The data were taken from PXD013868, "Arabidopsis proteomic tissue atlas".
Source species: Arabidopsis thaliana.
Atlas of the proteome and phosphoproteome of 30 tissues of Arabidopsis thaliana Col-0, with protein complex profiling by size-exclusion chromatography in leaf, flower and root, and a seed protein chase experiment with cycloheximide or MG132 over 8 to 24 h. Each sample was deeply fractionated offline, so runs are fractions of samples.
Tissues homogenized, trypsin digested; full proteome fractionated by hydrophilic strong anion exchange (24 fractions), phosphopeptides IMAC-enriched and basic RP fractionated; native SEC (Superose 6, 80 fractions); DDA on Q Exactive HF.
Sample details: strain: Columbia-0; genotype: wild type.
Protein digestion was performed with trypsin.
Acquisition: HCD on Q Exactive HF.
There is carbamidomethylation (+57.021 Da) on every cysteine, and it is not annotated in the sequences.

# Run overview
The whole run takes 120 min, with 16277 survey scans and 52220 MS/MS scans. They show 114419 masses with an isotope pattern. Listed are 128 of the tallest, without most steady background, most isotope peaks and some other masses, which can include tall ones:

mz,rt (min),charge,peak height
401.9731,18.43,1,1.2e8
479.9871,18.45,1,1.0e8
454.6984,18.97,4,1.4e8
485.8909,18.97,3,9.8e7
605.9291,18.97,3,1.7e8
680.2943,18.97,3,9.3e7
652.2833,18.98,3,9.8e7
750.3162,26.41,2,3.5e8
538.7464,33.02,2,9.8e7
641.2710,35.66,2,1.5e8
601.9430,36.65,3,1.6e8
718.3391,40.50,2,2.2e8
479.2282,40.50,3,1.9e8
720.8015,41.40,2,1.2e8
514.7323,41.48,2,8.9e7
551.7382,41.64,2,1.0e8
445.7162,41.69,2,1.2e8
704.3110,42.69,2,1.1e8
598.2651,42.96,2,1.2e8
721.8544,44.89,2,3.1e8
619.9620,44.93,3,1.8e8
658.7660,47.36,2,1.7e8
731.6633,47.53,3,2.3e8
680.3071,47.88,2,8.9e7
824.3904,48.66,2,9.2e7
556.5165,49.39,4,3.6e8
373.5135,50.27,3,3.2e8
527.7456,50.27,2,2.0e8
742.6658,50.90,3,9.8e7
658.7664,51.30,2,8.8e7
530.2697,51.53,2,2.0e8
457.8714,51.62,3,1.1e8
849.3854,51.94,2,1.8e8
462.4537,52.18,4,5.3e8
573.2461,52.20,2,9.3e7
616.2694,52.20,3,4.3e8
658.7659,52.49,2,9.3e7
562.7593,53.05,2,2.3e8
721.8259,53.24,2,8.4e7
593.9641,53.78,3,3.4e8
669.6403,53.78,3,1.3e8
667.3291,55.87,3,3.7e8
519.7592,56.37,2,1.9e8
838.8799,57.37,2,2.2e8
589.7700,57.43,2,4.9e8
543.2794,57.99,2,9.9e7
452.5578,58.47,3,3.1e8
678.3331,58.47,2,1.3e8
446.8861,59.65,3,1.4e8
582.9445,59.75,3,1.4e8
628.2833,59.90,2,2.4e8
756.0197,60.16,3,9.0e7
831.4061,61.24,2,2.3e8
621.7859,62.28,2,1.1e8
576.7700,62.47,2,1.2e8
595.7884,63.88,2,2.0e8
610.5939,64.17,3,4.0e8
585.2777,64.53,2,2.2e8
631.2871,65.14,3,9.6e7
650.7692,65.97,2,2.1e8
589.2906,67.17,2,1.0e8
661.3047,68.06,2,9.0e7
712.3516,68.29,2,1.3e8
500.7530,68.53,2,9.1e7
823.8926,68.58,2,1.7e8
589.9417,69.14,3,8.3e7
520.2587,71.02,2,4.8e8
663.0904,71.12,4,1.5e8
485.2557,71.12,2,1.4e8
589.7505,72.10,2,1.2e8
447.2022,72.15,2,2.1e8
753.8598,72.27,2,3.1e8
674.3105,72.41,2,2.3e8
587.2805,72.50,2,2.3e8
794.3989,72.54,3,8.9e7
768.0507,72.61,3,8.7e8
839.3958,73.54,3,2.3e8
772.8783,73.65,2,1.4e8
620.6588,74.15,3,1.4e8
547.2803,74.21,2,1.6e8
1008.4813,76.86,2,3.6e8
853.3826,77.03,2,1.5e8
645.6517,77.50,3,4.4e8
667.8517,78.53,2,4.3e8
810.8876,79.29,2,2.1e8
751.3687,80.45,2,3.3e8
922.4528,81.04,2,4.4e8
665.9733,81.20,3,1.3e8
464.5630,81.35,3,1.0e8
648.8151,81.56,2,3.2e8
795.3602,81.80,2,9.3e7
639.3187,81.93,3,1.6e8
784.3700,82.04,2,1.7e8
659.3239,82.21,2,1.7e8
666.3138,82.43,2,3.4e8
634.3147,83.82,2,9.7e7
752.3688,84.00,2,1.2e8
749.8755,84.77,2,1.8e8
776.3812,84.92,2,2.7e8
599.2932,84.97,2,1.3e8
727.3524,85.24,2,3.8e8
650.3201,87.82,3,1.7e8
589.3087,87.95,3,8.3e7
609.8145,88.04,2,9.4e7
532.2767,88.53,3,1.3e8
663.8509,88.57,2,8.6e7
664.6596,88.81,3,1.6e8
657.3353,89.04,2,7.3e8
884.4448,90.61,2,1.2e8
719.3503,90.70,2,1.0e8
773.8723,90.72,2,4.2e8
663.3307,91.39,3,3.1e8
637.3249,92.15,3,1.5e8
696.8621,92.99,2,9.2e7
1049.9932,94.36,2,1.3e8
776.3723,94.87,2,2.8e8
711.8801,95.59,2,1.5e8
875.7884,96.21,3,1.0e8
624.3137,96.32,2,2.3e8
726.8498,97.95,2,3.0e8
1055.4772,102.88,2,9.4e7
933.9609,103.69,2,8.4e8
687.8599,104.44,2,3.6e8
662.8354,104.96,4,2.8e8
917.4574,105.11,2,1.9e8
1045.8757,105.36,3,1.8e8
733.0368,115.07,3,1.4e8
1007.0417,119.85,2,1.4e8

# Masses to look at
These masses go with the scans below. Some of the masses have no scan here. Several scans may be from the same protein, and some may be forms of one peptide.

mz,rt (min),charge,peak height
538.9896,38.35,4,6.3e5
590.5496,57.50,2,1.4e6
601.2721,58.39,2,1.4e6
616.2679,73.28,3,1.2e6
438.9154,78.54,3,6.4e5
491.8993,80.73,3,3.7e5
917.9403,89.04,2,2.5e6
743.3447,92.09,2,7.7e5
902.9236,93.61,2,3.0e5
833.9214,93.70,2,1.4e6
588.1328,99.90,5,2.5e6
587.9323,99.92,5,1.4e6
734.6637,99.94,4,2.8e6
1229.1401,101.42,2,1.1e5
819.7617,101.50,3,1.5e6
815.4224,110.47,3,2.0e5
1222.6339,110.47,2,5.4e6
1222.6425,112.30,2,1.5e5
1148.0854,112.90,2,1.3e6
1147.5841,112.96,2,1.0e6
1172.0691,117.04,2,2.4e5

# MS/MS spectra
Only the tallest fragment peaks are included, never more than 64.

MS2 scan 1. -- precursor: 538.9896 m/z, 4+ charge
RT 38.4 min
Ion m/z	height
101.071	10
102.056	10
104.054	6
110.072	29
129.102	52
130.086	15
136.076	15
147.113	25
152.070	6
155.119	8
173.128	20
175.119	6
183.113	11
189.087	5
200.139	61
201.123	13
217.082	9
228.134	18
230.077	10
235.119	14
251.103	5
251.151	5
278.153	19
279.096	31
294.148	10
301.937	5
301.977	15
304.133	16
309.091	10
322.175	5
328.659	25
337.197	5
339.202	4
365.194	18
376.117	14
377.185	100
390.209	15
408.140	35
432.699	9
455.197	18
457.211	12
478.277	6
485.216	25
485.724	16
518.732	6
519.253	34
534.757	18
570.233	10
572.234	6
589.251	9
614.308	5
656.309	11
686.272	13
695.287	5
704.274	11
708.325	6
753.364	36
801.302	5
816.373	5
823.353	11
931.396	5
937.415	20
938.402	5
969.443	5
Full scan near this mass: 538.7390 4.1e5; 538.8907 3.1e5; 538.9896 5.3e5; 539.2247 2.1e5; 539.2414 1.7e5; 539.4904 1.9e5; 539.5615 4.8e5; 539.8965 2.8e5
Marked peaks:
175.119  y1
390.209  y3
519.253  y4
656.309  y5
328.659  y5++
753.364  y6
377.185  y6++
969.443  y8
534.757  y9++
228.134  b3
365.194  b4
478.277  b5
708.325  b7
823.353  b8
432.699  y7-H2O++
101.071  a2
200.139  a3
337.197  a4
189.087  internal-SE-CO
217.082  internal-SE
230.077  internal-DN
235.119  internal-PH
251.151  internal-HL
102.056  immonium E
104.054  immonium M
110.072  immonium H
Best hit: GAVHLDDDNM(+15.99)VSEPHETNR at M+1
Assignment confidence: very strong, 98%
Source protein: Cystatin/monellin superfamily protein (MUG13.8, Q9FF68)

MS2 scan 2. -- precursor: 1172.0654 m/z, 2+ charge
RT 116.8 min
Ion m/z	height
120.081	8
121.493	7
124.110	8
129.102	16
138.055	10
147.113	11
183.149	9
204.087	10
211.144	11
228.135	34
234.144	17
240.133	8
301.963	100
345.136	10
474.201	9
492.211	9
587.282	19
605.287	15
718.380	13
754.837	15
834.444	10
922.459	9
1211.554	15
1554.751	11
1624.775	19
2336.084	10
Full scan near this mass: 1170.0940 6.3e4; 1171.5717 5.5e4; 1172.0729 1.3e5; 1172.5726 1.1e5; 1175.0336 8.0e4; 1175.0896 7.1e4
Marked peaks:
147.113  y1
234.144  y2
834.444  y7
1211.554  y10
1624.775  y14
345.136  b4
492.211  b5
605.287  b6
718.380  b7
129.102  y1-H2O
474.201  b5-H2O
587.282  b6-H2O
120.081  immonium F
Best hit: TAGDFLLADQVETM(+15.99)WETAISK at M+1
Assignment confidence: strong, 85%
Lower-ranked matches: other - very weak, 15%
Source protein: Exocyst complex component SEC15A (SEC15A, Q9LXX6)

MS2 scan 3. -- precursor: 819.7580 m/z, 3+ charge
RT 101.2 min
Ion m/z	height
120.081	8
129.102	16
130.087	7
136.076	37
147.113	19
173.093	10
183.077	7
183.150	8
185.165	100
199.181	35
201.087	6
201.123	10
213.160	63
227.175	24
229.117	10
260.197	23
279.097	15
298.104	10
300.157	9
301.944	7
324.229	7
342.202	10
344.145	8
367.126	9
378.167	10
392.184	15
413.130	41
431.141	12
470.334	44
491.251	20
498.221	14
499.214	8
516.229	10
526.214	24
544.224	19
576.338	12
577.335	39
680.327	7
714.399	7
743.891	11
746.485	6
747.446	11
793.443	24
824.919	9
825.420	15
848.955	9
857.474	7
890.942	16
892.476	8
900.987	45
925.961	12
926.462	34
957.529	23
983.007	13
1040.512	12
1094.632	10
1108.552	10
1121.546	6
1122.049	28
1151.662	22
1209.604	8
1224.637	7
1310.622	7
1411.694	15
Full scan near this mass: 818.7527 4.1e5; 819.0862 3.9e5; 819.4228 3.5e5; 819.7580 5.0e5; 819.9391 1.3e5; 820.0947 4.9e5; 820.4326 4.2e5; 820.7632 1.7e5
Marked peaks:
147.113  y1
260.197  y2
577.335  y5
747.446  y7
1094.632  y10
1151.662  y11
576.338  y11++
714.399  y13++
793.443  y15++
857.474  y16++
900.987  y17++
957.529  y18++
201.087  b2
431.141  b4
544.224  b5
129.102  y1-H2O
130.087  y1-NH3
848.955  y16-NH3++
892.476  y17-NH3++
183.077  b2-H2O
298.104  b3-H2O
413.130  b4-H2O
526.214  b5-H2O
173.093  a2
516.229  a5
342.202  internal-DLL
344.145  internal-DDL
136.076  immonium Y
Best hit: EADDLLSQGTYLGPLHGIPYGLK
Assignment confidence: very strong, 99%
Source protein: Amidase family protein (At5g07360, F4K6N3)

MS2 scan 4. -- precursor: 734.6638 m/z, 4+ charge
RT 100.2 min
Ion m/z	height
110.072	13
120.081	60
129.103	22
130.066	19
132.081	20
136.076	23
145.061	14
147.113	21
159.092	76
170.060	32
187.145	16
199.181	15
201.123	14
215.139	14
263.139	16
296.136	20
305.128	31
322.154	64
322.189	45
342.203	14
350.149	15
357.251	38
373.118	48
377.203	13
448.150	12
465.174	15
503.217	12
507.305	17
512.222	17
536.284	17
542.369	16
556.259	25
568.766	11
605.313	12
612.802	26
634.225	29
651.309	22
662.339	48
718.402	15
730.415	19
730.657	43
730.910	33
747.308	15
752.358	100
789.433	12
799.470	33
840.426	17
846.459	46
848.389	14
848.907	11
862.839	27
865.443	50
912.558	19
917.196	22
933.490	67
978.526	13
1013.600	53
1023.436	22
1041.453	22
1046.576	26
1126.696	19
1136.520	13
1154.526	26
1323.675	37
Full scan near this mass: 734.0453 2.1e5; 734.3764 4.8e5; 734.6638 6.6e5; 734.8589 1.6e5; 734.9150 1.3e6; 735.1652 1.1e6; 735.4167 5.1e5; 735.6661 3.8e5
Marked peaks:
147.113  y1
357.251  y3
542.369  y5
799.470  y7
912.558  y8
1013.600  y9
507.305  y9++
1126.696  y10
862.839  y23+++
917.196  y24+++
350.149  b2
465.174  b3
129.103  y1-H2O
840.426  b14-NH3++
322.154  a2
730.415  parent-NH3++++
322.189  internal-IAH
342.203  internal-DLL
110.072  immonium H
136.076  immonium Y
159.092  immonium W
Best hit: WYDLLIAHKEELGQLITLEQGKPLK
Assignment confidence: strong, 90%
Source protein: Succinate-semialdehyde dehydrogenase, mitochondrial (ALDH5F1, Q9SAK4)

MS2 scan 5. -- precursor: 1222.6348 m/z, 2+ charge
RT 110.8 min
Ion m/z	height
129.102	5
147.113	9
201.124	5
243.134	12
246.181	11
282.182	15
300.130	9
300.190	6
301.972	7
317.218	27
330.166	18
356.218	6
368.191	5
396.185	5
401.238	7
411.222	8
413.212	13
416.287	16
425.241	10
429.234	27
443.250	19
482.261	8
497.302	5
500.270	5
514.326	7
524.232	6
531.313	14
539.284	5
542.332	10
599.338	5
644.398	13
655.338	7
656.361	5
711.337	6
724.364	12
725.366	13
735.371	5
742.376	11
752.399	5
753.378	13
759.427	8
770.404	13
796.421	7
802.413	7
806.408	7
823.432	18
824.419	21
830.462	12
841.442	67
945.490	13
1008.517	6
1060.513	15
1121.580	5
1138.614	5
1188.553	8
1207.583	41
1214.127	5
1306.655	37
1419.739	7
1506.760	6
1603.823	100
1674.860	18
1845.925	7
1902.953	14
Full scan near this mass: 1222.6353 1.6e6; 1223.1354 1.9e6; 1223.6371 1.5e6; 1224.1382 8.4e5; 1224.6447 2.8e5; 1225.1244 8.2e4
Marked peaks:
147.113  y1
246.181  y2
317.218  y3
416.287  y4
531.313  y5
644.398  y6
759.427  y7
830.462  y8
945.490  y9
1060.513  y10
1207.583  y11
1306.655  y12
1419.739  y13
1506.760  y14
1603.823  y15
802.413  y15++
1674.860  y16
1845.925  y18
1902.953  y19
1008.517  y20++
300.190  b3
429.234  b4
599.338  b6
656.361  b7
770.404  b8
841.442  b9
1138.614  b12
129.102  y1-H2O
282.182  b3-H2O
411.222  b4-H2O
752.399  b8-H2O
753.378  b8-NH3
823.432  b9-H2O
824.419  b9-NH3
1121.580  b12-NH3
401.238  a4
1214.127  parent-NH3++
201.124  internal-SL
243.134  internal-LE
300.130  internal-GGNA
330.166  internal-SLE
356.218  internal-LEL
443.250  internal-SLEL
Best hit: VSLELGGNAPSIVFDDADLDVAVK
Assignment confidence: very strong, 99%
Source protein: Succinate-semialdehyde dehydrogenase, mitochondrial (ALDH5F1, Q9SAK4)

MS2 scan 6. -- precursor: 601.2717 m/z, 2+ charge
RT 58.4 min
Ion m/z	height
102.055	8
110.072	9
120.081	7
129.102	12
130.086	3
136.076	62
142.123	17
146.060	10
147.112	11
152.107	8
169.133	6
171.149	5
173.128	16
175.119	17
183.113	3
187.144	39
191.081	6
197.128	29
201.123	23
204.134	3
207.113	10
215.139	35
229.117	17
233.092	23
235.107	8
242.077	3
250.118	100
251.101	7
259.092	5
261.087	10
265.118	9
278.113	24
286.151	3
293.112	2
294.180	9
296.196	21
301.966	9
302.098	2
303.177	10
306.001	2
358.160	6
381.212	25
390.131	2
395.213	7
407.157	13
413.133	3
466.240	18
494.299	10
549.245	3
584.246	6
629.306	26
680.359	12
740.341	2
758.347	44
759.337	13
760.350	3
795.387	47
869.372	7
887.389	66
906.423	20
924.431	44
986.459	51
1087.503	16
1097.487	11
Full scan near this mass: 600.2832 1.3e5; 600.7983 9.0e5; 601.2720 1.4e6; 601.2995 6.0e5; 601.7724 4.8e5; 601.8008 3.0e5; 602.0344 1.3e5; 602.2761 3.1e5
Marked peaks:
147.112  y1
294.180  y2
381.212  y3
494.299  y4
680.359  y6
795.387  y7
924.431  y8
1087.503  y9
278.113  b2
407.157  b3
129.102  y1-H2O
130.086  y1-NH3
906.423  y8-H2O
261.087  b2-NH3
390.131  b3-NH3
250.118  a2
302.098  internal-EN(+0.98)G
102.055  immonium E
120.081  immonium F
136.076  immonium Y
Best hit: NYEN(+0.98)GEISFK
Assignment confidence: very strong, 99%
Source protein: Phosphatidylinositol-glycan biosynthesis class X-like protein (MSD23.3, F4KIV8)

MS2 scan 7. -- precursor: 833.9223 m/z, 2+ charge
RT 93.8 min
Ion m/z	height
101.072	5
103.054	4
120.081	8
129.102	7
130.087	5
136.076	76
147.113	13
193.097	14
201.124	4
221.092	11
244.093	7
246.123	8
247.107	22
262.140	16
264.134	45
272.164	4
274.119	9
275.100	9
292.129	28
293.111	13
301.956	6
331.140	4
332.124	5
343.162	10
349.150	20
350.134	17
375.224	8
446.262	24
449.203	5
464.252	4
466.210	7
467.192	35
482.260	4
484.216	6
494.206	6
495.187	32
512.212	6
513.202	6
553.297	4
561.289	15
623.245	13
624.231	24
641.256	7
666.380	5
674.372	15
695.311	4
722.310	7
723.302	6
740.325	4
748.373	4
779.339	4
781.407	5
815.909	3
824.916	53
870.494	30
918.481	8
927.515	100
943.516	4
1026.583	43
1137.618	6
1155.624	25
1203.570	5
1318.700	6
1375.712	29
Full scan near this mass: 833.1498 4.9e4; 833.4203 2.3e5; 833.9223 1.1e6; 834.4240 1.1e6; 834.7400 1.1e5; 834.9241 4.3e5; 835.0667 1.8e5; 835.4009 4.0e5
Marked peaks:
147.113  y1
262.140  y2
375.224  y3
446.262  y4
561.289  y5
674.372  y6
870.494  y8
927.515  y9
1026.583  y10
1155.624  y11
1318.700  y12
1375.712  y13
292.129  b2
349.150  b3
512.212  b4
641.256  b5
740.325  b6
129.102  y1-H2O
130.087  y1-NH3
1137.618  y11-H2O
274.119  b2-H2O
275.100  b2-NH3
331.140  b3-H2O
332.124  b3-NH3
494.206  b4-H2O
495.187  b4-NH3
623.245  b5-H2O
624.231  b5-NH3
722.310  b6-H2O
723.302  b6-NH3
779.339  b7-H2O
1203.570  b11-H2O
101.072  a1
264.134  a2
484.216  a4
824.916  parent-H2O++
193.097  internal-YG-CO
221.092  internal-YG
293.111  internal-YE
350.134  internal-GYE
449.203  internal-GYEV
513.202  internal-YGYE
136.076  immonium Y
Best hit: QYGYEVGPVLDALDK
Assignment confidence: very strong, 99%
Source protein: Exocyst complex component SEC15A (SEC15A, Q9LXX6)

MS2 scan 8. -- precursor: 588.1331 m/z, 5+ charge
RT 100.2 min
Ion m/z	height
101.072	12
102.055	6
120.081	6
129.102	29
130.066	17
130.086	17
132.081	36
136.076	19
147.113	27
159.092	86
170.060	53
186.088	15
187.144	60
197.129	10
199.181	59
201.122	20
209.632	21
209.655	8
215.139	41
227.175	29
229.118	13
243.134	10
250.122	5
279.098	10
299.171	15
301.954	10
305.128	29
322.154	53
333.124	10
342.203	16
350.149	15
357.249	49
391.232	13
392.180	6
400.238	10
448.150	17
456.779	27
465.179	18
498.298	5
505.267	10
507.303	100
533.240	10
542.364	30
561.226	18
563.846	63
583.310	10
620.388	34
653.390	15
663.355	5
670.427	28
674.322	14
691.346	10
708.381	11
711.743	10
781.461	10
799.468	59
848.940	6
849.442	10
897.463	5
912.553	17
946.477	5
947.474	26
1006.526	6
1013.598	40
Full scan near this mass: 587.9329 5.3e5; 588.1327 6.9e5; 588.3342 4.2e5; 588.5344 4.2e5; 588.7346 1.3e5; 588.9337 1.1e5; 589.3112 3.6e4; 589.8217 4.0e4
Marked peaks:
147.113  y1
357.249  y3
542.364  y5
670.427  y6
799.468  y7
400.238  y7++
912.553  y8
456.779  y8++
1013.598  y9
507.303  y9++
563.846  y10++
620.388  y11++
350.149  b2
465.179  b3
691.346  b5
848.940  b14++
129.102  y1-H2O
130.086  y1-NH3
781.461  y7-H2O
391.232  y7-H2O++
498.298  y9-H2O++
322.154  a2
663.355  a5
186.088  internal-GQ
187.144  internal-IT-CO
197.129  internal-IT-H2O
199.181  internal-LL-CO
201.122  internal-DL-CO
215.139  internal-IT
227.175  internal-LL
229.118  internal-DL
243.134  internal-EL
279.098  internal-YD
299.171  internal-LGQ
342.203  internal-DLL
392.180  internal-YDL
505.267  internal-YDLL
101.072  immonium Q
102.055  immonium E
136.076  immonium Y
159.092  immonium W
849.442  b14++ iso1
Best hit: WYDLLIAHKEELGQLITLEQGKPLK at M+1
Assignment confidence: very strong, 99%
Source protein: Succinate-semialdehyde dehydrogenase, mitochondrial (ALDH5F1, Q9SAK4)

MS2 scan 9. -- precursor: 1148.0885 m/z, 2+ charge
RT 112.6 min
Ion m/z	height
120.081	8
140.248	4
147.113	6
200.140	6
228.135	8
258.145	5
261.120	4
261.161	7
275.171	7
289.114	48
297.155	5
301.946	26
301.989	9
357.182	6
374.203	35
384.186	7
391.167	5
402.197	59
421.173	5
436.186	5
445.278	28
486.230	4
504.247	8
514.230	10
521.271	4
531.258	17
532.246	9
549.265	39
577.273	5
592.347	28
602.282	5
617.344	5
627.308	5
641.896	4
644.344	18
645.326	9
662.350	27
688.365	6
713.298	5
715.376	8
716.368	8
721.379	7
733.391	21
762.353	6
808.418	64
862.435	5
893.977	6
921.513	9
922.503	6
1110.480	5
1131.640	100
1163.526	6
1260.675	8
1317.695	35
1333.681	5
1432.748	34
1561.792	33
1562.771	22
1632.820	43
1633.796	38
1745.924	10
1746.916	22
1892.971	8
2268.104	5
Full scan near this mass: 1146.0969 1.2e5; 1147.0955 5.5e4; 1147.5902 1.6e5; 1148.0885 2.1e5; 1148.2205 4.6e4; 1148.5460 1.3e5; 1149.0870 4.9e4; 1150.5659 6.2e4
Marked peaks:
147.113  y1
275.171  y2
445.278  y4
592.347  y5
721.379  y6
808.418  y7
921.513  y8
1131.640  y10
1260.675  y11
1317.695  y12
1432.748  y13
1561.792  y14
1632.820  y15
1745.924  y16
1892.971  y17
289.114  b3
402.197  b4
549.265  b5
662.350  b6
733.391  b7
862.435  b8
1163.526  b11
258.145  y2-NH3
384.186  b4-H2O
531.258  b5-H2O
532.246  b5-NH3
644.344  b6-H2O
645.326  b6-NH3
715.376  b7-H2O
716.368  b7-NH3
261.120  a3
374.203  a4
521.271  a5
200.140  internal-NI-CO
228.135  internal-NI
261.161  internal-IF
421.173  internal-SEFG
120.081  immonium F
1746.916  y16 iso1
Best hit: SSNIFLAEDGEPLISEFGLQK at M+1
Assignment confidence: very strong, 99%
Source protein: Leucine-rich repeat protein kinase family protein (PRK8, Q9C9E4)

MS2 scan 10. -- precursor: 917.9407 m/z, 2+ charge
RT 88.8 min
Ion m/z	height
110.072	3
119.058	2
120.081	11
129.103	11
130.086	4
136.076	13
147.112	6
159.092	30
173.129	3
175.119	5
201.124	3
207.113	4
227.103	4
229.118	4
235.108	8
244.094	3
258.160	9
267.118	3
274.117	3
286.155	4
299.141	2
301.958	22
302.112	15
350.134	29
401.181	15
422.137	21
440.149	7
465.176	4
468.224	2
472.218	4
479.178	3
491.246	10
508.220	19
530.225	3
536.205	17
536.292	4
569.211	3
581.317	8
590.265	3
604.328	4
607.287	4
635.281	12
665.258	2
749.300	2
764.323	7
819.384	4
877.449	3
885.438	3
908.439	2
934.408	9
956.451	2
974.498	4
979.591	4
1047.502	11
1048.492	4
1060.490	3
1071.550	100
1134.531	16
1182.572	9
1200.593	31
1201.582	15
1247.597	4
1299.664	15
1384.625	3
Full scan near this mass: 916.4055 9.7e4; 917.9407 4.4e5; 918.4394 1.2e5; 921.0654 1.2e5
Marked peaks:
147.112  y1
491.246  y4
604.328  y5
877.449  y7
974.498  y8
1071.550  y9
1200.593  y10
1299.664  y11
235.108  b2
350.134  b3
635.281  b5
764.323  b6
129.103  y1-H2O
130.086  y1-NH3
1182.572  y10-H2O
207.113  a2
607.287  a5
201.124  internal-VE-CO
227.103  internal-EP
229.118  internal-VE
244.094  internal-QD
258.160  internal-WV-CO
274.117  internal-DW-CO
286.155  internal-WV
302.112  internal-DW
401.181  internal-DWV
465.176  internal-YDW
530.225  internal-DWVE
136.076  immonium Y
159.092  immonium W
Best hit: AYDWVEPPCIITQDK
Assignment confidence: very strong, 99%
Source protein: Plant cysteine oxidase 3 (PCO3, Q1G3U6)

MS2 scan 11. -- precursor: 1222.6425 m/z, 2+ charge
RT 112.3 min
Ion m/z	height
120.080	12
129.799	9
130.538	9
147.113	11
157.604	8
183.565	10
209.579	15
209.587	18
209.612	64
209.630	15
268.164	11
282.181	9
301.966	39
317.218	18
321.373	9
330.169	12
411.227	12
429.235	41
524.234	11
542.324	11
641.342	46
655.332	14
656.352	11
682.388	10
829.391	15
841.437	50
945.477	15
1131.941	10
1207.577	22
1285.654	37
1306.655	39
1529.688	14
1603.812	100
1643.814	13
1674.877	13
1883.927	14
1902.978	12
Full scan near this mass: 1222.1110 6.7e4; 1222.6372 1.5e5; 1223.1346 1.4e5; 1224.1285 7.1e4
Same precursor as scan 5, but 2 min later. Recurring here: scan 5's y1, y3, y9, y11, y12, y15, y16 and y19.
Marked peaks:
147.113  y1
317.218  y3
945.477  y9
1207.577  y11
1306.655  y12
1603.812  y15
1674.877  y16
1902.978  y19
429.235  b4
542.324  b5
656.352  b7
841.437  b9
282.181  b3-H2O
411.227  b4-H2O
120.080  immonium F
Best hit: VSLELGGNAPSIVFDDADLDVAVK
Assignment confidence: strong, 90%
Source protein: Succinate-semialdehyde dehydrogenase, mitochondrial (ALDH5F1, Q9SAK4)

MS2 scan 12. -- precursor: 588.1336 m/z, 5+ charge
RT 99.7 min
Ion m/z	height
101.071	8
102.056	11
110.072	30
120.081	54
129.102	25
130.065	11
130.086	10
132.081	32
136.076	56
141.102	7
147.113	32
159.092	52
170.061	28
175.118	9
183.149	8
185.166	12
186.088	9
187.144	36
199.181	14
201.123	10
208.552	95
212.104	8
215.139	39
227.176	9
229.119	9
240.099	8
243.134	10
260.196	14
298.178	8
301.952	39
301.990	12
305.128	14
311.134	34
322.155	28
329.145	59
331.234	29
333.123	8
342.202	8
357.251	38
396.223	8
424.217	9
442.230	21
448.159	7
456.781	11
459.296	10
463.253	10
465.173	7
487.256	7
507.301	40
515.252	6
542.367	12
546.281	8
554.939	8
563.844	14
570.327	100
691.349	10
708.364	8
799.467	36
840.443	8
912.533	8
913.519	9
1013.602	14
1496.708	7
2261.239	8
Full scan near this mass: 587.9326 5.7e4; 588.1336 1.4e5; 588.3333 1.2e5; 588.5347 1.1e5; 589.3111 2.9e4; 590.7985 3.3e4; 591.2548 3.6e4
Marked peaks:
147.113  y1
260.196  y2
357.251  y3
542.367  y5
799.467  y7
912.533  y8
456.781  y8++
1013.602  y9
507.301  y9++
563.844  y10++
465.173  b3
691.349  b5
129.102  y1-H2O
130.086  y1-NH3
322.155  a2
342.202  internal-DLL
101.071  immonium Q
102.056  immonium E
110.072  immonium H
136.076  immonium Y
159.092  immonium W
Best hit: WYDLLIAHKEELGQLITLEQGKPLK at M+1
Assignment confidence: strong, 90%
Source protein: Succinate-semialdehyde dehydrogenase, mitochondrial (ALDH5F1, Q9SAK4)

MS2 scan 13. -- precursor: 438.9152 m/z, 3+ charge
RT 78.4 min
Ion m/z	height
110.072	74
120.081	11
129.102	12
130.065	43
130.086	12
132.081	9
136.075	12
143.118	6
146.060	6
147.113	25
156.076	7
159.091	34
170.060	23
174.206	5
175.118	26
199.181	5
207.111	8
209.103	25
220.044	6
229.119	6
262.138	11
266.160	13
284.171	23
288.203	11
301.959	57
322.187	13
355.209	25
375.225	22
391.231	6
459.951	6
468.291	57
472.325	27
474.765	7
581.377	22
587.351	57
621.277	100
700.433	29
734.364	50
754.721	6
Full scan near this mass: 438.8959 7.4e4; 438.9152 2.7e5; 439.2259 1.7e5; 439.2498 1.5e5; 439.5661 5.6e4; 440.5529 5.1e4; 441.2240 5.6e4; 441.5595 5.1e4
Marked peaks:
147.113  y1
284.171  y2
355.209  y3
468.291  y4
581.377  y5
621.277  b4
734.364  b5
129.102  y1-H2O
130.086  y1-NH3
266.160  y2-H2O
209.103  internal-AH
229.119  internal-DL
322.187  internal-IAH
110.072  immonium H
136.075  immonium Y
159.091  immonium W
Best hit: RWYDLLIAHK
Assignment confidence: very strong, 99%
Source protein: Succinate-semialdehyde dehydrogenase, mitochondrial (ALDH5F1, Q9SAK4)

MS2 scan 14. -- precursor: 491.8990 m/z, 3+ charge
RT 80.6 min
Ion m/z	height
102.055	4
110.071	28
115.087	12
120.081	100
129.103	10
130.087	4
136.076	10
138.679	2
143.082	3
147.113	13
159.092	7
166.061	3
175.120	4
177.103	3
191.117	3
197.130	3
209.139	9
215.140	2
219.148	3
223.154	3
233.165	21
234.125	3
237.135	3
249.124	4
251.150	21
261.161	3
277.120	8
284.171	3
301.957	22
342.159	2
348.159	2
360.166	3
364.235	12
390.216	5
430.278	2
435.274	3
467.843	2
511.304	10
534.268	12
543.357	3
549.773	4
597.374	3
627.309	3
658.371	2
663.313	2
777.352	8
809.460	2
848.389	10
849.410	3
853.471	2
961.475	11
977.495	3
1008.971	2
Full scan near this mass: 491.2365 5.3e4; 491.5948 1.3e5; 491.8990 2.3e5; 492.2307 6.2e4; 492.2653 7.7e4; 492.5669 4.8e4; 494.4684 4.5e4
Marked peaks: no ion series assigned
Best hit: no confident match
Some peaks fit a peptide that may have been co-isolated: FLLHLAGGEGSGWK, charge 3, m/z 491.26; its peaks: y1 147.113, b2 261.161, y3 390.216, b4 511.304, y5 534.268, y6 663.313, y8 777.352, y9 848.389, y10 961.475

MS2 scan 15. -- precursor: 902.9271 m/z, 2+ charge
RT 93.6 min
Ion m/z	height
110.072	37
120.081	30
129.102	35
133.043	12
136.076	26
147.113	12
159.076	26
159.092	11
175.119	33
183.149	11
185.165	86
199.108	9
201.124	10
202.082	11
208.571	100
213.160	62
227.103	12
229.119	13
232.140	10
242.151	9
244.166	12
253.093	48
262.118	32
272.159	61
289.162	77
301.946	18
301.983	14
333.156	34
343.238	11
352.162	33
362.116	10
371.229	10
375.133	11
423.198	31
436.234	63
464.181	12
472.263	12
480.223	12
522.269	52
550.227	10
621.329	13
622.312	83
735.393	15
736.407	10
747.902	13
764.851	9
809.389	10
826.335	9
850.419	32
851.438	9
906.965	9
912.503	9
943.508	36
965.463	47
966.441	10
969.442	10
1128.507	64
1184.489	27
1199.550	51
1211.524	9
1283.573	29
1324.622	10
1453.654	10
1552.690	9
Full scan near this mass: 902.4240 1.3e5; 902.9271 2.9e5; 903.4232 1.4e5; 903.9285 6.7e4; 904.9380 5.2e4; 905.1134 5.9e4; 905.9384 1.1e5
Marked peaks:
175.119  y1
232.140  y2
289.162  y3
436.234  y4
622.312  y5
735.393  y6
850.419  y7
1128.507  y9
1199.550  y10
213.160  b2
371.229  b4
185.165  a2
159.076  internal-TG
201.124  internal-VT
229.119  internal-DI
262.118  internal-FGG
120.081  immonium F
136.076  immonium Y
159.092  immonium W
Best hit: LVTGSM(+15.99)AYDDIWFGGR at M+1
Assignment confidence: very strong, 99%
Source protein: Amidase family protein (At5g07360, F4K6N3)

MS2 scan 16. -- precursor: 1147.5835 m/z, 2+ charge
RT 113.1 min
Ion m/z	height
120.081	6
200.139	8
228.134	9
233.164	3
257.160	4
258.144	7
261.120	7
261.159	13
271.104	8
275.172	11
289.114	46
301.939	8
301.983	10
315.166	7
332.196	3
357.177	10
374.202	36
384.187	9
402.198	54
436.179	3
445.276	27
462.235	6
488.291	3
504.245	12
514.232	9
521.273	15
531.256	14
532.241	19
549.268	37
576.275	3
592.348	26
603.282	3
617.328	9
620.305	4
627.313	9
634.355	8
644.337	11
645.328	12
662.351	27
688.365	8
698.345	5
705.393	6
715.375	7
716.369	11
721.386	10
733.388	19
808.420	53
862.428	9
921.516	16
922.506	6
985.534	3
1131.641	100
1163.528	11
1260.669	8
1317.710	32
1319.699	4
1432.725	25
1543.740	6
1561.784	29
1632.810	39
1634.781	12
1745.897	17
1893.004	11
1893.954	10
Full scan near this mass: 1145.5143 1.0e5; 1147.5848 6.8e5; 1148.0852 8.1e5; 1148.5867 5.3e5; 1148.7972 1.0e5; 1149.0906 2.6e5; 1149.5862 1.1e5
Marked peaks:
275.172  y2
445.276  y4
592.348  y5
721.386  y6
808.420  y7
921.516  y8
1131.641  y10
1260.669  y11
1317.710  y12
1432.725  y13
1561.784  y14
1632.810  y15
1745.897  y16
289.114  b3
402.198  b4
549.268  b5
662.351  b6
733.388  b7
862.428  b8
1163.528  b11
257.160  y2-H2O
258.144  y2-NH3
271.104  b3-H2O
384.187  b4-H2O
531.256  b5-H2O
532.241  b5-NH3
644.337  b6-H2O
645.328  b6-NH3
715.375  b7-H2O
716.369  b7-NH3
261.120  a3
374.202  a4
521.273  a5
634.355  a6
705.393  a7
200.139  internal-NI-CO
228.134  internal-NI
233.164  internal-IF-CO
261.159  internal-IF
315.166  internal-SNI
332.196  internal-FLA
462.235  internal-SNIF
488.291  internal-NIFL
120.081  immonium F
Best hit: SSNIFLAEDGEPLISEFGLQK
Assignment confidence: very strong, 99%
Source protein: Leucine-rich repeat protein kinase family protein (PRK8, Q9C9E4)

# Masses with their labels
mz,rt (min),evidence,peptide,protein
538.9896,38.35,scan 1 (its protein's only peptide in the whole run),GAVHLDDDNM(+15.99)VSEPHETNR at M+1,MUG13.8 (rests on one peptide)
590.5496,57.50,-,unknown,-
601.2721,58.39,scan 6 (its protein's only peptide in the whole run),NYEN(+0.98)GEISFK,MSD23.3 (rests on one peptide)
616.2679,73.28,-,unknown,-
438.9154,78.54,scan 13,RWYDLLIAHK,ALDH5F1
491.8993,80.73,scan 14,unknown,-
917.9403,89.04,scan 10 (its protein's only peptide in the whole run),AYDWVEPPCIITQDK,PCO3 (rests on one peptide)
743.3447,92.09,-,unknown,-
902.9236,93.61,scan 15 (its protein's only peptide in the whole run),LVTGSM(+15.99)AYDDIWFGGR at M+1,Amidase family protein (F4K6N3) (rests on one peptide)
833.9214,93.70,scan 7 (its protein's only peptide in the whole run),QYGYEVGPVLDALDK,SEC15A (rests on one peptide)
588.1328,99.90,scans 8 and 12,WYDLLIAHKEELGQLITLEQGKPLK at M+1,ALDH5F1
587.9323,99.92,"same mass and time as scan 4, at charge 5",WYDLLIAHKEELGQLITLEQGKPLK,ALDH5F1
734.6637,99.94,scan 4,WYDLLIAHKEELGQLITLEQGKPLK,ALDH5F1
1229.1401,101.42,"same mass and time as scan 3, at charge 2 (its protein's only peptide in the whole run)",EADDLLSQGTYLGPLHGIPYGLK,Amidase family protein (F4K6N3) (rests on one peptide)
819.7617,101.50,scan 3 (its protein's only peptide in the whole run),EADDLLSQGTYLGPLHGIPYGLK,Amidase family protein (F4K6N3) (rests on one peptide)
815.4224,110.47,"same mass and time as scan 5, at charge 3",VSLELGGNAPSIVFDDADLDVAVK,ALDH5F1
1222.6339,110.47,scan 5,VSLELGGNAPSIVFDDADLDVAVK,ALDH5F1
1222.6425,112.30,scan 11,VSLELGGNAPSIVFDDADLDVAVK,ALDH5F1
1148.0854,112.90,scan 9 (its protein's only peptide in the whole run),SSNIFLAEDGEPLISEFGLQK at M+1,PRK8 (rests on one peptide)
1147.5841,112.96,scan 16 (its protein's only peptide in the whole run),SSNIFLAEDGEPLISEFGLQK,PRK8 (rests on one peptide)
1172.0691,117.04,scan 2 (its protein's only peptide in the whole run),TAGDFLLADQVETM(+15.99)WETAISK at M+1,SEC15A (rests on one peptide)

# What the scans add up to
- Scans 2 and 7: 2 peptides of Exocyst complex component SEC15A (SEC15A, Q9LXX6). These scans cover residues 338-358 and 392-406 of its 790 residues.
- Scans 3 and 15: 2 peptides of Amidase family protein (At5g07360, F4K6N3). These scans cover residues 254-276 and 319-334 of its 659 residues.
- Scans 4, 5, 8, 11, 12 and 13: 3 peptides of Succinate-semialdehyde dehydrogenase, mitochondrial (ALDH5F1, Q9SAK4). These scans cover residues 120-145 and 294-317 of its 528 residues.